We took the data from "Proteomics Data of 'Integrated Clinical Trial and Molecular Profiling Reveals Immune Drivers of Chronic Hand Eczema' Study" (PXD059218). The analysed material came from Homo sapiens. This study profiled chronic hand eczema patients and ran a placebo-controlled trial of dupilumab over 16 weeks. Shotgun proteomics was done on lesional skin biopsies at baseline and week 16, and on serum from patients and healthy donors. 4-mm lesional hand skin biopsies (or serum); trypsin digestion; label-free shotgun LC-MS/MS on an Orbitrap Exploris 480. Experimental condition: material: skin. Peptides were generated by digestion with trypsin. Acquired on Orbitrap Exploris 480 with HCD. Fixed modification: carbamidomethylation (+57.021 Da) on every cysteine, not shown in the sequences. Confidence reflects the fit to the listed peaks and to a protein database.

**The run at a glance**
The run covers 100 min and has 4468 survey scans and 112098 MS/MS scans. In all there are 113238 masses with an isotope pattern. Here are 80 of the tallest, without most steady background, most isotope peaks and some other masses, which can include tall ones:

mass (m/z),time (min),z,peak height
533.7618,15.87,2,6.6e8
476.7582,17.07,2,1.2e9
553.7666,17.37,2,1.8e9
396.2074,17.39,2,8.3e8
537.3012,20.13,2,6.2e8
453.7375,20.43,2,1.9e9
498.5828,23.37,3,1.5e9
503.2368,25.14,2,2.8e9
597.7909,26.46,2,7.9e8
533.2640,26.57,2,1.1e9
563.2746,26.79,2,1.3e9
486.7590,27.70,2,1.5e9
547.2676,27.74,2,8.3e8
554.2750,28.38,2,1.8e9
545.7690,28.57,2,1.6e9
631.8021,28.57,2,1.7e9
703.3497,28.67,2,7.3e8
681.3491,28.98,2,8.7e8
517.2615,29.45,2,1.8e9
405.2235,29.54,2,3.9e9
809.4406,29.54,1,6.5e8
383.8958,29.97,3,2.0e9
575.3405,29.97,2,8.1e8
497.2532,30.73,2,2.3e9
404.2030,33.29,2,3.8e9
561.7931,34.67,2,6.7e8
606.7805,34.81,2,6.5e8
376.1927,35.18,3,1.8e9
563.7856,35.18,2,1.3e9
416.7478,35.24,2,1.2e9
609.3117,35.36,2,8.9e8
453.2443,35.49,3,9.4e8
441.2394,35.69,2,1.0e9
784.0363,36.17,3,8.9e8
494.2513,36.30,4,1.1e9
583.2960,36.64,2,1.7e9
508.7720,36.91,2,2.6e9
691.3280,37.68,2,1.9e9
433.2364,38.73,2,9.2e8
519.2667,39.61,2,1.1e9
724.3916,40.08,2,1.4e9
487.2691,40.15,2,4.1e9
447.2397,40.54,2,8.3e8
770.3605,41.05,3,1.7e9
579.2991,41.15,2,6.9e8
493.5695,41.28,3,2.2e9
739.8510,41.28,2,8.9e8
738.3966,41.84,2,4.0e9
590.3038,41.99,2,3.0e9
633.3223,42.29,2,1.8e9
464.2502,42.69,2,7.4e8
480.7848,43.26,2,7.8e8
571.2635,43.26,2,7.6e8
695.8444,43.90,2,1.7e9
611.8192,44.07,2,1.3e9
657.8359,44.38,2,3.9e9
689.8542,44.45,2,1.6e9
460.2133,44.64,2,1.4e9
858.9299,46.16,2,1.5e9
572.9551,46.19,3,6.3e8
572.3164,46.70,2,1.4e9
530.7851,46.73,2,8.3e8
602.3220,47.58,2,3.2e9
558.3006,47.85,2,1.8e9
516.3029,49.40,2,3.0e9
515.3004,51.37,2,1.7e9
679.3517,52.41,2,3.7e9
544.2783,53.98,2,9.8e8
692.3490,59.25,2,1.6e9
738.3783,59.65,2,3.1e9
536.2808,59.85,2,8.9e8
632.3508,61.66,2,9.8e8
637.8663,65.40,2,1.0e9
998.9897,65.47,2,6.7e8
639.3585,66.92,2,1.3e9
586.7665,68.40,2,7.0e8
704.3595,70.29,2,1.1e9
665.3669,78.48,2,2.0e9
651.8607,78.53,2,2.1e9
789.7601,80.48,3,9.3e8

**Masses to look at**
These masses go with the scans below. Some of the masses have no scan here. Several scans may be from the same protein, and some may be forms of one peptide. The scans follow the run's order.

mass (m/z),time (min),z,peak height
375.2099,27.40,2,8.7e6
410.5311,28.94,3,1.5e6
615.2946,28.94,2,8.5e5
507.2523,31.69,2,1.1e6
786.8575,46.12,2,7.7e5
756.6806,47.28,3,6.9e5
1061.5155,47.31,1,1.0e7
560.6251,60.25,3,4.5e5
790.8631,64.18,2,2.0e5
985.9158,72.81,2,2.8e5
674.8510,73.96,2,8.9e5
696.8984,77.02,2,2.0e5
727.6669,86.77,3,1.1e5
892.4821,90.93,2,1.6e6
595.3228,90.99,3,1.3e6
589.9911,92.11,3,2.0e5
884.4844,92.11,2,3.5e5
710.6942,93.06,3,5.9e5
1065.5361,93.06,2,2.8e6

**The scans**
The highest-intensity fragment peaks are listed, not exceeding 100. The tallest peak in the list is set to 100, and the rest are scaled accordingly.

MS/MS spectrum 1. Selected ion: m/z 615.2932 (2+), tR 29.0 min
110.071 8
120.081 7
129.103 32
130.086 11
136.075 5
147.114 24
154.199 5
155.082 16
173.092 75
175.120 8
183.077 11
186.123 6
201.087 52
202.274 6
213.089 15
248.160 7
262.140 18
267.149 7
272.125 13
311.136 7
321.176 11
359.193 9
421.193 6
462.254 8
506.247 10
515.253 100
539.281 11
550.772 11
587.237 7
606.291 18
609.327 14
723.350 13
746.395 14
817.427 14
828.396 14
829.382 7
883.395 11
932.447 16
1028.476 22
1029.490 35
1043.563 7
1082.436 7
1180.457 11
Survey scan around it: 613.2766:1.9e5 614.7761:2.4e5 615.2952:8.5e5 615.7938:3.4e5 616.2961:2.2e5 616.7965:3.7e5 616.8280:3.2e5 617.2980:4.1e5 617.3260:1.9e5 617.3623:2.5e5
Peptide candidates:
#1 EAPDAHFTVDK (confidence 0.99)
Peak assignments: imm H = 110.071, imm F = 120.081, y1-H2O = 129.103, y1-NH3 = 130.086, y1 = 147.114, a2 = 173.092, b2-H2O = 183.077, b2 = 201.087, int(PD) = 213.089, y2 = 262.140, b6^2+ = 311.136, y4 = 462.254, y9-H2O^2+ = 506.247, y9^2+ = 515.253, y10^2+ = 550.772, prec-H2O^2+ = 606.291, y5 = 609.327, y6 = 746.395, y7 = 817.427, y8 = 932.447, y9 = 1029.490

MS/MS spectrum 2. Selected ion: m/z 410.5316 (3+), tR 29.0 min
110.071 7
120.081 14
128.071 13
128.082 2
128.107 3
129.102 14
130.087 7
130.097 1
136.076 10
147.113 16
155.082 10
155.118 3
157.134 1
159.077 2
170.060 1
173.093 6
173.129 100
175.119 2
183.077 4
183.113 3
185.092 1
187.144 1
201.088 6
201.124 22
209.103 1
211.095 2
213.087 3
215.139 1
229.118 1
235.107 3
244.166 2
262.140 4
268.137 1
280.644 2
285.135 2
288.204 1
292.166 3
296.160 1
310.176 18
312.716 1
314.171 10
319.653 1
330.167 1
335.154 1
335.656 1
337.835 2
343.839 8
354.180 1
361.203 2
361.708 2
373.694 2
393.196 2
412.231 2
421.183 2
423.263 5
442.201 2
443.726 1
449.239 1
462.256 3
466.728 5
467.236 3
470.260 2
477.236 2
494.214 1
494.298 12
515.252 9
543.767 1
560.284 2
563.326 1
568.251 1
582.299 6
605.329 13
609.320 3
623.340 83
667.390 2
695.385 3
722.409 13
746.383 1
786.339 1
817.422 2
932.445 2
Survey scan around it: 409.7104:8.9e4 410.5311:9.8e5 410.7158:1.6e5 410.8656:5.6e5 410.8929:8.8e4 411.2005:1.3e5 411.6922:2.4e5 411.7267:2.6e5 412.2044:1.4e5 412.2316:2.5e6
Same neutral mass as scan 1, at another charge and at about the same time. Recurring here: scan 1's y1, y2, y4, y5, y6, y7, y8 and y9^2+.
Peptide candidates:
#1 EAPDAHFTVDK (confidence 0.99)
Peak assignments: imm H = 110.071, imm F = 120.081, y1-H2O = 129.102, y1-NH3 = 130.087, y1 = 147.113, a2 = 173.093, b2-H2O = 183.077, b2 = 201.088, y2 = 262.140, y5-H2O^2+ = 296.160, y9^3+ = 343.839, y3 = 361.203, y6^2+ = 373.694, y4 = 462.256, y8^2+ = 466.728, y9^2+ = 515.252, y5 = 609.320, y6 = 746.383, y7 = 817.422, y8 = 932.445

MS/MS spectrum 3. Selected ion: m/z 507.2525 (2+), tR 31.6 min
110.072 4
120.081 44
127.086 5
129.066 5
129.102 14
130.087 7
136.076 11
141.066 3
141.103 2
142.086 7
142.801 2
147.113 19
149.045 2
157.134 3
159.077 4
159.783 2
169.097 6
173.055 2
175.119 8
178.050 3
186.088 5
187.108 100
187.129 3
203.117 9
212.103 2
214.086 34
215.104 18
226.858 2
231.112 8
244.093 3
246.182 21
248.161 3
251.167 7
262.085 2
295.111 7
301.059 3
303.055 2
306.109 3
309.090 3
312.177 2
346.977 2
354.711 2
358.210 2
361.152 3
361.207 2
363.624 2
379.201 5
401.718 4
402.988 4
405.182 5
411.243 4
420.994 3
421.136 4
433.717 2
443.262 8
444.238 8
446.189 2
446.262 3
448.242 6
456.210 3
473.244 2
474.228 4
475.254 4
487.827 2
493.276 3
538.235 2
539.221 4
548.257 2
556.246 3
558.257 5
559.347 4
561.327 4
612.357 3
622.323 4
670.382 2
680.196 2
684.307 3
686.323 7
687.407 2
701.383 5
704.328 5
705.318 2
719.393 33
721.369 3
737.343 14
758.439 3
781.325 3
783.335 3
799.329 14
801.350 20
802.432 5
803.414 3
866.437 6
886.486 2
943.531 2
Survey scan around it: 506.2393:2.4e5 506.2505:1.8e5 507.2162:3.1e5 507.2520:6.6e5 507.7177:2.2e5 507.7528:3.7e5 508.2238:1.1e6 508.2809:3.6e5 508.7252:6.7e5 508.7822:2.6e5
Peptide candidates:
#1 FM[+15.9949]GTISDVK (confidence 0.99)
Peak assignments: imm F = 120.081, y1-H2O = 129.102, y1-NH3 = 130.087, y1 = 147.113, b2-CH4SO = 231.112, y2 = 246.182, b2 = 295.111, y3 = 361.207, y8-CH4SO^2+ = 401.718, y8^2+ = 433.717, y4 = 448.242, prec-CH4SO^2+ = 475.254, b5-H2O = 548.257, y5 = 561.327, y7-H2O = 701.383, b7-CH4SO = 704.328, y7 = 719.393, y8-CH4SO = 802.432, y8 = 866.437

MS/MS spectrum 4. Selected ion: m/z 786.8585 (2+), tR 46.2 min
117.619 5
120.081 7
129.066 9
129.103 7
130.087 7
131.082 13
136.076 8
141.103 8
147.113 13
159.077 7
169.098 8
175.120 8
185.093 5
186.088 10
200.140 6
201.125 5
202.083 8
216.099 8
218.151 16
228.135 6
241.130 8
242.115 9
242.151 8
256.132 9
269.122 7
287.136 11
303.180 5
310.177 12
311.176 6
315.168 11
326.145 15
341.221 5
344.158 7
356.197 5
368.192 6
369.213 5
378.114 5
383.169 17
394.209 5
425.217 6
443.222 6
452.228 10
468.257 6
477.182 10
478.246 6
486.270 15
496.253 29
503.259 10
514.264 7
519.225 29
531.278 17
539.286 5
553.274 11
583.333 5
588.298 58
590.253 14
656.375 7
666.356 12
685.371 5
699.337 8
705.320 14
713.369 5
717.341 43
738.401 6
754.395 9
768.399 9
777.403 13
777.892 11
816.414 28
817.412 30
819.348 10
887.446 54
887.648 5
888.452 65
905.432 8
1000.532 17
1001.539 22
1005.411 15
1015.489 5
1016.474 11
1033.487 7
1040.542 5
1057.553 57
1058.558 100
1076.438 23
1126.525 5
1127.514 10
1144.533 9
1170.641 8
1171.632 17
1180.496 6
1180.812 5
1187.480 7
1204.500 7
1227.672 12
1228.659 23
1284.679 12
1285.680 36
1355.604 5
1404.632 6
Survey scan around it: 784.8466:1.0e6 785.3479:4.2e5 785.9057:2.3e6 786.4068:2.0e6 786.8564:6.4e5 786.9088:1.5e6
Peptide candidates:
#1 APSLQAWNDAPCDK (confidence 0.90)
Peak assignments: y1-H2O = 129.103, y1-NH3 = 130.087, a2 = 141.103, y1 = 147.113, b2 = 169.098, a3 = 228.135, b3 = 256.132, a4 = 341.221, b4 = 369.213, y4 = 519.225, y5 = 590.253, b7 = 754.395, y8 = 1005.411, y9 = 1076.438, y10-NH3 = 1187.480, y10 = 1204.500, y12 = 1404.632
Further peaks fit a co-eluting peptide: GAGTGGLGLAVEGPSEAK, charge 2, m/z 785.91; its peaks: b2 = 129.066, b3 = 186.088, y2 = 218.151, b4 = 287.136, b5 = 344.158, b7 = 514.264, y5 = 531.278, y6 = 588.298, y7 = 717.341, y8 = 816.414, y9 = 887.446, y10 = 1000.532, b13 = 1040.542, y11 = 1057.553, y12 = 1170.641, y14 = 1284.679

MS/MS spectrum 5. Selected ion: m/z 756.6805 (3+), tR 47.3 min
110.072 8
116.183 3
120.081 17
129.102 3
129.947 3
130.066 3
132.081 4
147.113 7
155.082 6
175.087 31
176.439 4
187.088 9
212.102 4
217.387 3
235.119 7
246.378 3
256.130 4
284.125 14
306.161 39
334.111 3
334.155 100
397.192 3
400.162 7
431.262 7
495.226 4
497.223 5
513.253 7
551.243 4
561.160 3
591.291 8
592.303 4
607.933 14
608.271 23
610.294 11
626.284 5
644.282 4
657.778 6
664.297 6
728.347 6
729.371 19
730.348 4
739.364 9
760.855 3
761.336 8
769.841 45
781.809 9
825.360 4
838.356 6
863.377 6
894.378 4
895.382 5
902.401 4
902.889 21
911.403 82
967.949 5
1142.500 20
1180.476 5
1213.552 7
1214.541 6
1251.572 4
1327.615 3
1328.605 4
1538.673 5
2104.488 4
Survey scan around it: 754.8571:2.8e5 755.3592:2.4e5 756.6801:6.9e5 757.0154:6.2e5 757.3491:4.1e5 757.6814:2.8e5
Peptide candidates:
#1 FWIPGEPNNAGNNEHCGNIK (confidence 0.99)
Peak assignments: imm H = 110.072, imm F = 120.081, y1-H2O = 129.102, y1 = 147.113, int(PG) = 155.082, int(PN) = 212.102, int(PGE) = 284.125, a2 = 306.161, b2 = 334.155, y4 = 431.262, y5 = 591.291, y17^3+ = 607.933, y17^3+ isotope = 608.271, y12^2+ = 664.297, y6 = 728.347, b6 = 730.348, y14-NH3^2+ = 761.336, y14^2+ = 769.841, y15-H2O^2+ = 825.360, y17-H2O^2+ = 902.401, y17-NH3^2+ = 902.889, y17^2+ = 911.403, y18^2+ = 967.949, y10 = 1142.500, y14 = 1538.673

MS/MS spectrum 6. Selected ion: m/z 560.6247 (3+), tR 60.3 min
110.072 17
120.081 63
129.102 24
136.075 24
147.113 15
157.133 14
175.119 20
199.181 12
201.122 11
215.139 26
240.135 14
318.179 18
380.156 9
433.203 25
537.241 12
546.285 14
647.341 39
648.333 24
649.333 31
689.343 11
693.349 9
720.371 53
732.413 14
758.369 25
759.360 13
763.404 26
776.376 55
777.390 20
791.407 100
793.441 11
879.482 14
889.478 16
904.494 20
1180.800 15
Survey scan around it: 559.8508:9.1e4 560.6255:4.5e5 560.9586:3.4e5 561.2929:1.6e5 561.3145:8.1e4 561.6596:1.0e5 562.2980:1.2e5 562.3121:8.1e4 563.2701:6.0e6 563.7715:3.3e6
Peptide candidates:
#1 DRTYLAALETLDNGK (confidence 0.99)
Peak assignments: y1-H2O = 129.102, imm Y = 136.075, y1 = 147.113, int(TL) = 215.139, y3 = 318.179, y4 = 433.203, y5 = 546.285, y6 = 647.341, b5 = 649.333, b6 = 720.371, y7-H2O = 758.369, y7-NH3 = 759.360, y7 = 776.376, b7 = 791.407, y8 = 889.478, b8 = 904.494

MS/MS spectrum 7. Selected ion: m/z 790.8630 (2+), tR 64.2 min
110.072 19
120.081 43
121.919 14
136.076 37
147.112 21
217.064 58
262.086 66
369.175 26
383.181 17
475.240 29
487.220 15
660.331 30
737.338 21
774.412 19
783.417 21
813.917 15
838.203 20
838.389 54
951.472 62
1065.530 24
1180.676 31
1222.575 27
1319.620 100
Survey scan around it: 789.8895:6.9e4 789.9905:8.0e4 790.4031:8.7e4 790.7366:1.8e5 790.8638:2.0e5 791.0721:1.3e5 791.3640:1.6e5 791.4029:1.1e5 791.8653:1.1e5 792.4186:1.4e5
Peptide candidates:
#1 M[+15.9949]NPGDVITFDNWR (confidence 0.99)
Peak assignments: imm F = 120.081, b2 = 262.086, int(PGDV) = 369.175, y3 = 475.240, y11^2+ = 660.331, y5 = 737.338, y6 = 838.389, y7 = 951.472, y10 = 1222.575, y11 = 1319.620

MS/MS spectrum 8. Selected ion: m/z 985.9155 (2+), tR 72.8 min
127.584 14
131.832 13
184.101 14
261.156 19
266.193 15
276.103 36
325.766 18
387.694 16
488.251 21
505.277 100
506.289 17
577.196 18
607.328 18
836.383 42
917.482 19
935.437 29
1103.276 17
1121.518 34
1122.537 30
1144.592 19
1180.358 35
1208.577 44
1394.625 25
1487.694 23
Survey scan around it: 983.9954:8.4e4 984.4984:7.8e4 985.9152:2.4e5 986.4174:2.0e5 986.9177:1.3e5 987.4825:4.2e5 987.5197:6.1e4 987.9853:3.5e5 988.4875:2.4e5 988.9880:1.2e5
Peptide candidates:
#1 AGM[+15.9949]EGDWSWVDDTPFNK (confidence 0.99)
Peak assignments: y2 = 261.156, b3 = 276.103, y4-NH3 = 488.251, y4 = 505.277, b6 = 577.196, y7 = 836.383, y8 = 935.437, y9 = 1121.518, y10 = 1208.577, y11 = 1394.625

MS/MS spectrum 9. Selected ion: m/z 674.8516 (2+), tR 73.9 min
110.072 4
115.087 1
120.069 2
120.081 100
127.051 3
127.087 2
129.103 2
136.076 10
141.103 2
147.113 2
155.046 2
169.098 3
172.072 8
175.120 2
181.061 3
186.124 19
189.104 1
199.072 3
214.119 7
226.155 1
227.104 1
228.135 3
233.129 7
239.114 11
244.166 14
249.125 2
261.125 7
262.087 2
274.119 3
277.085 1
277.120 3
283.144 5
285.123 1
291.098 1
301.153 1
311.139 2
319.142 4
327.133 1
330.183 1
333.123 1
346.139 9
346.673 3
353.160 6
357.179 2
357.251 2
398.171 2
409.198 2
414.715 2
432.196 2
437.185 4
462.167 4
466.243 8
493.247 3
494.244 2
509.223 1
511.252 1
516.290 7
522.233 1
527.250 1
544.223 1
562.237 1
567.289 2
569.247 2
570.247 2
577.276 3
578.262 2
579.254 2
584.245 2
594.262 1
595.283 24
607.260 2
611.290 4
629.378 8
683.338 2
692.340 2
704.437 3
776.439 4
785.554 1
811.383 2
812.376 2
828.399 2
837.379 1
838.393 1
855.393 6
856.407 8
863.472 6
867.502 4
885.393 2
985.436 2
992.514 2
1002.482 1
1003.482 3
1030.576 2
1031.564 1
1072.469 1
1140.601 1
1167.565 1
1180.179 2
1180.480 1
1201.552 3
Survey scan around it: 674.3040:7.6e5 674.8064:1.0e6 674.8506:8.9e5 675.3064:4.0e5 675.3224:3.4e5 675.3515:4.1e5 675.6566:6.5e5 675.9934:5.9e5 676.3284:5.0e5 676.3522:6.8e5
Peptide candidates:
#1 GNFYYFSLIPK (confidence 0.99)
Peak assignments: imm F = 120.081, y1-H2O = 129.103, imm Y = 136.076, y1 = 147.113, b2-NH3 = 155.046, b2 = 172.072, y2-H2O = 226.155, y2 = 244.166, b3 = 319.142, y3 = 357.251, int(YFS) = 398.171, y6 = 704.437, y7 = 867.502

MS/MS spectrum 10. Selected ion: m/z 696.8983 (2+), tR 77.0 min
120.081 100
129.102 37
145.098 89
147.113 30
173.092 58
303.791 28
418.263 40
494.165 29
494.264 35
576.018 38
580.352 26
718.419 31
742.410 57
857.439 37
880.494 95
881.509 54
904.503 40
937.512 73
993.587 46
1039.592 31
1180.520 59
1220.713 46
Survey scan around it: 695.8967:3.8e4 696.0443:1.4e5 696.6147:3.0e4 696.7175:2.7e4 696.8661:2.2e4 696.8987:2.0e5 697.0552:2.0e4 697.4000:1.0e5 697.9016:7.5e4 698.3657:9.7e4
Peptide candidates:
#1 TAGGLIYWIGLTK (confidence 0.90)
Peak assignments: y1-H2O = 129.102, a2 = 145.098, y1 = 147.113, b2 = 173.092, y4 = 418.263, y7 = 880.494, y8 = 993.587, y11 = 1220.713

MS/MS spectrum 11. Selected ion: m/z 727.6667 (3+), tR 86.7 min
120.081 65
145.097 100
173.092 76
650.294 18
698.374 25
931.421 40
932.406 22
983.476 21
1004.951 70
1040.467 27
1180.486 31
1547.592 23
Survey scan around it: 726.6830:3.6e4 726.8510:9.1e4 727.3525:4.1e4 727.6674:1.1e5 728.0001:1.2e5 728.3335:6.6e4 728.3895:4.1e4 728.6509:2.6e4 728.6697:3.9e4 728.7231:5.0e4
Peptide candidates:
#1 TAFDEAIAELDTLNEESYK with a sodium ion in place of a proton (+21.982 Da) (unlocalised) (confidence 0.40)
#2 anything else (confidence 0.60)
Peak assignments: imm F = 120.081, a2 = 145.097, b2 = 173.092, y16^2+ = 931.421, y8 = 983.476, y17^2+ = 1004.951, y18^2+ = 1040.467

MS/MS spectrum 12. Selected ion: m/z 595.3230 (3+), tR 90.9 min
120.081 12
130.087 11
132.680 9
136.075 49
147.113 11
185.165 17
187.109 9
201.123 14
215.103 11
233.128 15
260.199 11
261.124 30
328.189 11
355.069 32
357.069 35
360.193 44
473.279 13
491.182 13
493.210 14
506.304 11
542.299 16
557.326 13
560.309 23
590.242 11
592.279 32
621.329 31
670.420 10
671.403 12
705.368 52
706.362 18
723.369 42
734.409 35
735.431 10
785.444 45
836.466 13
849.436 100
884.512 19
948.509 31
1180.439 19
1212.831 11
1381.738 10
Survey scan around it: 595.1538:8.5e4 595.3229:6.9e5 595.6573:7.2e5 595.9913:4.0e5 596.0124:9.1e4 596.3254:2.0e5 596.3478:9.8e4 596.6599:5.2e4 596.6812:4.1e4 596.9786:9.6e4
Peptide candidates:
#1 PYVISYLVDLDM[+15.9949]VLK (confidence 0.99)
Peak assignments: y1-NH3 = 130.087, imm Y = 136.075, y1 = 147.113, int(VD-CO) = 187.109, int(IS) = 201.123, int(VD) = 215.103, a2 = 233.128, y2 = 260.199, b2 = 261.124, int(LVD) = 328.189, b3 = 360.193, b4 = 473.279, int(DLDM[+15.9949]) = 491.182, y4 = 506.304, b5-H2O = 542.299, b5 = 560.309, y5 = 621.329, y6-CH4SO = 670.420, b6-H2O = 705.368, b6 = 723.369, y6 = 734.409, y7-CH4SO = 785.444, b7 = 836.466, y7 = 849.436, y8-CH4SO = 884.512, y8 = 948.509

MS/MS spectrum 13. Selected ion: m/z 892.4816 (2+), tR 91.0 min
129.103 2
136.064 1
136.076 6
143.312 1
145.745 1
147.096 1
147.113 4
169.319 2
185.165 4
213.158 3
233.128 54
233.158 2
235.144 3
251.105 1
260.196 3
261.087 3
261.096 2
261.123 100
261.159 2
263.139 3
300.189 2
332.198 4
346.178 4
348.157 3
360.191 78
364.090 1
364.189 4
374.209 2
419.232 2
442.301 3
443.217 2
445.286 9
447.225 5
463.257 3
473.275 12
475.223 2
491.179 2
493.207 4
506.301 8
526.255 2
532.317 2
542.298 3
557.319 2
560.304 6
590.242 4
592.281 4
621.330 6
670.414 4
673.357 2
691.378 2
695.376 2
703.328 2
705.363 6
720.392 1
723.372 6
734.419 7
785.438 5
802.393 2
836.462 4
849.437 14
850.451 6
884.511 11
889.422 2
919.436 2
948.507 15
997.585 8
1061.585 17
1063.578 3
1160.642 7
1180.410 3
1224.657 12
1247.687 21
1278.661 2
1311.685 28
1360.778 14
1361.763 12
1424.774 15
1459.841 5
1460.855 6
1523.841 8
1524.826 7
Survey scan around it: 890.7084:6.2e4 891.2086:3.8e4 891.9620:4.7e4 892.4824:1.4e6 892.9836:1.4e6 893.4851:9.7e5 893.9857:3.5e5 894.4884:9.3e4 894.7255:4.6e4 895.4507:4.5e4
Same neutral mass as scan 12, at another charge and at about the same time. The peaks in common include scan 12's b7, y1, y2, y4, y5, y6, y7 and y8.
Peptide candidates:
#1 PYVISYLVDLDM[+15.9949]VLK (confidence 0.99)
Peak assignments: y1-H2O = 129.103, imm Y = 136.076, y1 = 147.113, int(VI-CO) = 185.165, int(VI) = 213.158, a2 = 233.128, int(YV-CO) = 235.144, int(SY) = 251.105, y2 = 260.196, b2 = 261.123, int(YV) = 263.139, int(VIS) = 300.189, a3 = 332.198, int(ISY-H2O) = 346.178, b3 = 360.191, int(ISY) = 364.189, y4-CH4SO = 442.301, int(VDLD) = 443.217, int(YVIS) = 463.257, b4 = 473.275, int(LDM[+15.9949]V) = 475.223, int(DLDM[+15.9949]) = 491.179, y4 = 506.301, a5 = 532.317, b5-H2O = 542.298, b5 = 560.304, y5 = 621.330, y6-CH4SO = 670.414, a6 = 695.376, b6-H2O = 705.363, b6 = 723.372, y6 = 734.419, y7-CH4SO = 785.438, b7 = 836.462, y7 = 849.437, y8-CH4SO = 884.511, y8 = 948.507, y9 = 1061.585, y10 = 1224.657, y11-CH4SO = 1247.687, b11 = 1278.661, y11 = 1311.685, y12-CH4SO = 1360.778, y12 = 1424.774, y13-CH4SO = 1459.841, y13-CH4SO isotope = 1460.855, y13 = 1523.841

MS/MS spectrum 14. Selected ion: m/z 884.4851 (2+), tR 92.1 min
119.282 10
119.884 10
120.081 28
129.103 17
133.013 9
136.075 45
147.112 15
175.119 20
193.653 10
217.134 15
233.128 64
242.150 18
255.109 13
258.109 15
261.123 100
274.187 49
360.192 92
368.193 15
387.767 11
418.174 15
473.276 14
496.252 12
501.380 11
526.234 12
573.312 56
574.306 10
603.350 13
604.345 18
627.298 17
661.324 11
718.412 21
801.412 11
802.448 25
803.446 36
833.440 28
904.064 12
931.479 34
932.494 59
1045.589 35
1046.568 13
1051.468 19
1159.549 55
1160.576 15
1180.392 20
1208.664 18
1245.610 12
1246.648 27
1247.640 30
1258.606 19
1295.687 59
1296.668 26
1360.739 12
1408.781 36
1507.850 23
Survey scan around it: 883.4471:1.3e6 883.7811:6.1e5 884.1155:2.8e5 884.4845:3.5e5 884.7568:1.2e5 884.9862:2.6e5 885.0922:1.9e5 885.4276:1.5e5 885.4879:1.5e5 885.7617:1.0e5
Relative to scan 12, the neutral mass is about 15.99 Da lighter. Recurring here: that scan's b2, b3, b4 and y1. Shifted by that mass: scan 12's y6 to 718.412, y7 to 833.440.
Peptide candidates:
#1 PYVISYLVDLDMVLK (confidence 0.99)
Peak assignments: y1-H2O = 129.103, imm Y = 136.075, y1 = 147.112, a2 = 233.128, b2 = 261.123, b3 = 360.192, b4 = 473.276, y6 = 718.412, y7 = 833.440, y8 = 932.494, y9 = 1045.589, y10 = 1208.664, y11 = 1295.687, y12 = 1408.781, y13 = 1507.850

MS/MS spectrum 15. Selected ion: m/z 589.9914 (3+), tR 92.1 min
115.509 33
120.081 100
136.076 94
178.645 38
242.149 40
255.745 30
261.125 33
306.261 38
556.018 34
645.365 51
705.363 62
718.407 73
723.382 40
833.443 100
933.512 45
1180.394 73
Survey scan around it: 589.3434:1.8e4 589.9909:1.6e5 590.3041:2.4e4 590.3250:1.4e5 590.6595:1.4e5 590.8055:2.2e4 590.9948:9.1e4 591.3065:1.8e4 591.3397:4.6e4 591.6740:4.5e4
The same neutral mass as scan 14, in a different charge state and at about the same time. Recurring here: scan 14's b2, y6 and y7.
Peptide candidates:
#1 PYVISYLVDLDMVLK (confidence 0.75)
#2 anything else (confidence 0.25)
Peak assignments: imm Y = 136.076, b2 = 261.125, b6-H2O = 705.363, y6 = 718.407, b6 = 723.382, y7 = 833.443

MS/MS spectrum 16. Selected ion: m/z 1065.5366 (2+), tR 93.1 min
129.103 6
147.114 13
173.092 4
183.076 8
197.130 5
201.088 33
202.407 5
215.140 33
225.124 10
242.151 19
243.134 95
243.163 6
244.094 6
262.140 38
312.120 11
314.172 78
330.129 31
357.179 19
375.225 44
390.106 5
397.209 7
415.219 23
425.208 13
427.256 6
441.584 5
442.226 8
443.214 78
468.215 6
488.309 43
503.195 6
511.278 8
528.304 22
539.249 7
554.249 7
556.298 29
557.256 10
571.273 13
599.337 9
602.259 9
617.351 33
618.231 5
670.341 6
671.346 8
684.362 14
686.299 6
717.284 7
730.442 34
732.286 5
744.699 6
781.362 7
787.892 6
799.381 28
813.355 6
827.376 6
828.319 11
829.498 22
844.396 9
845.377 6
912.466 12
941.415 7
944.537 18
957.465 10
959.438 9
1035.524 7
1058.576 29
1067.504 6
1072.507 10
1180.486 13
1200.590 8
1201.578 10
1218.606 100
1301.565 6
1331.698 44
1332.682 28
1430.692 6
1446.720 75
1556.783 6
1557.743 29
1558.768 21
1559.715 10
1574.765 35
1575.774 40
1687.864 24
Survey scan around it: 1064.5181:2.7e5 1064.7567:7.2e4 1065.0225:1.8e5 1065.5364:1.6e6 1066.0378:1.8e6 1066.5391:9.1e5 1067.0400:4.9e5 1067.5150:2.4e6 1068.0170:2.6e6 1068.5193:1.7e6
Peptide candidates:
#1 IEAELQDICNDVLELLDK (confidence 0.99)
Peak assignments: y1-H2O = 129.103, y1 = 147.114, int(EA-CO) = 173.092, int(EA-H2O) = 183.076, int(EA) = 201.088, a2 = 215.140, b2-H2O = 225.124, int(LQ) = 242.151, b2 = 243.134, int(QD) = 244.094, y2 = 262.140, int(EAE-H2O) = 312.120, b3 = 314.172, int(EAE) = 330.129, int(LQD) = 357.179, y3 = 375.225, int(CND) = 390.106, a4 = 415.219, b4-H2O = 425.208, b4 = 443.214, y4 = 488.309, int(DICN) = 503.195, a5 = 528.304, b5 = 556.298, y5-H2O = 599.337, y5 = 617.351, b6 = 684.362, y6 = 730.442, y13^2+ = 787.892, b7 = 799.381, y7 = 829.498, b8 = 912.466, y8 = 944.537, y9 = 1058.576, b9 = 1072.507, y10-H2O = 1200.590, y10-NH3 = 1201.578, y10 = 1218.606, b11 = 1301.565, y11 = 1331.698, y12 = 1446.720, y13-H2O = 1556.783, y13-NH3 = 1557.743, y13 = 1574.765, y13 isotope = 1575.774, y14 = 1687.864

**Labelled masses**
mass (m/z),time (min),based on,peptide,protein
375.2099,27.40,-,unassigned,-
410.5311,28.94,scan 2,EAPDAHFTVDK,CD207
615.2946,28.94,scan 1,EAPDAHFTVDK,CD207
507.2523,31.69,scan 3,FM[+15.9949]GTISDVK,CD207
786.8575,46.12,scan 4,APSLQAWNDAPCDK,CD207
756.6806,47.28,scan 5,FWIPGEPNNAGNNEHCGNIK,CD207
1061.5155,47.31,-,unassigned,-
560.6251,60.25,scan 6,DRTYLAALETLDNGK,ALDH2
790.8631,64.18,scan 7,M[+15.9949]NPGDVITFDNWR,BBOX1
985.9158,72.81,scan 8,AGM[+15.9949]EGDWSWVDDTPFNK,CD207
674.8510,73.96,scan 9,GNFYYFSLIPK,CD207
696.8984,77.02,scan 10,TAGGLIYWIGLTK,CD207
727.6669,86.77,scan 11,TAFDEAIAELDTLNEESYK + a sodium ion in place of a proton (+21.982 Da) (site open) (only a guess),"YWHAB, if the peptide is right"
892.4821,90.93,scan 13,PYVISYLVDLDM[+15.9949]VLK,ALDH2
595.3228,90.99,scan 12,PYVISYLVDLDM[+15.9949]VLK,ALDH2
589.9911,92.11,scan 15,PYVISYLVDLDMVLK (uncertain),"ALDH2, if the peptide is right"
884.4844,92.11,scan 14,PYVISYLVDLDMVLK,ALDH2
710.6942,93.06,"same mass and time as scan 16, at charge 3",IEAELQDICNDVLELLDK,YWHAB
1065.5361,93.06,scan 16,IEAELQDICNDVLELLDK,YWHAB

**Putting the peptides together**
- Scans 1, 2, 3, 4, 5, 8, 9 and 10: 7 peptides of C-type lectin domain family 4 member K (CD207, Q9UJ71). These scans cover residues 6-16, 67-75, 204-214, 245-274 and 280-313 of its 328 residues.
- Scans 6, 12, 13 and 14: 2 peptides of Aldehyde dehydrogenase, mitochondrial (ALDH2, P05091). These scans cover residues 115-144 of its 517 residues. Scan 15 may belong here too.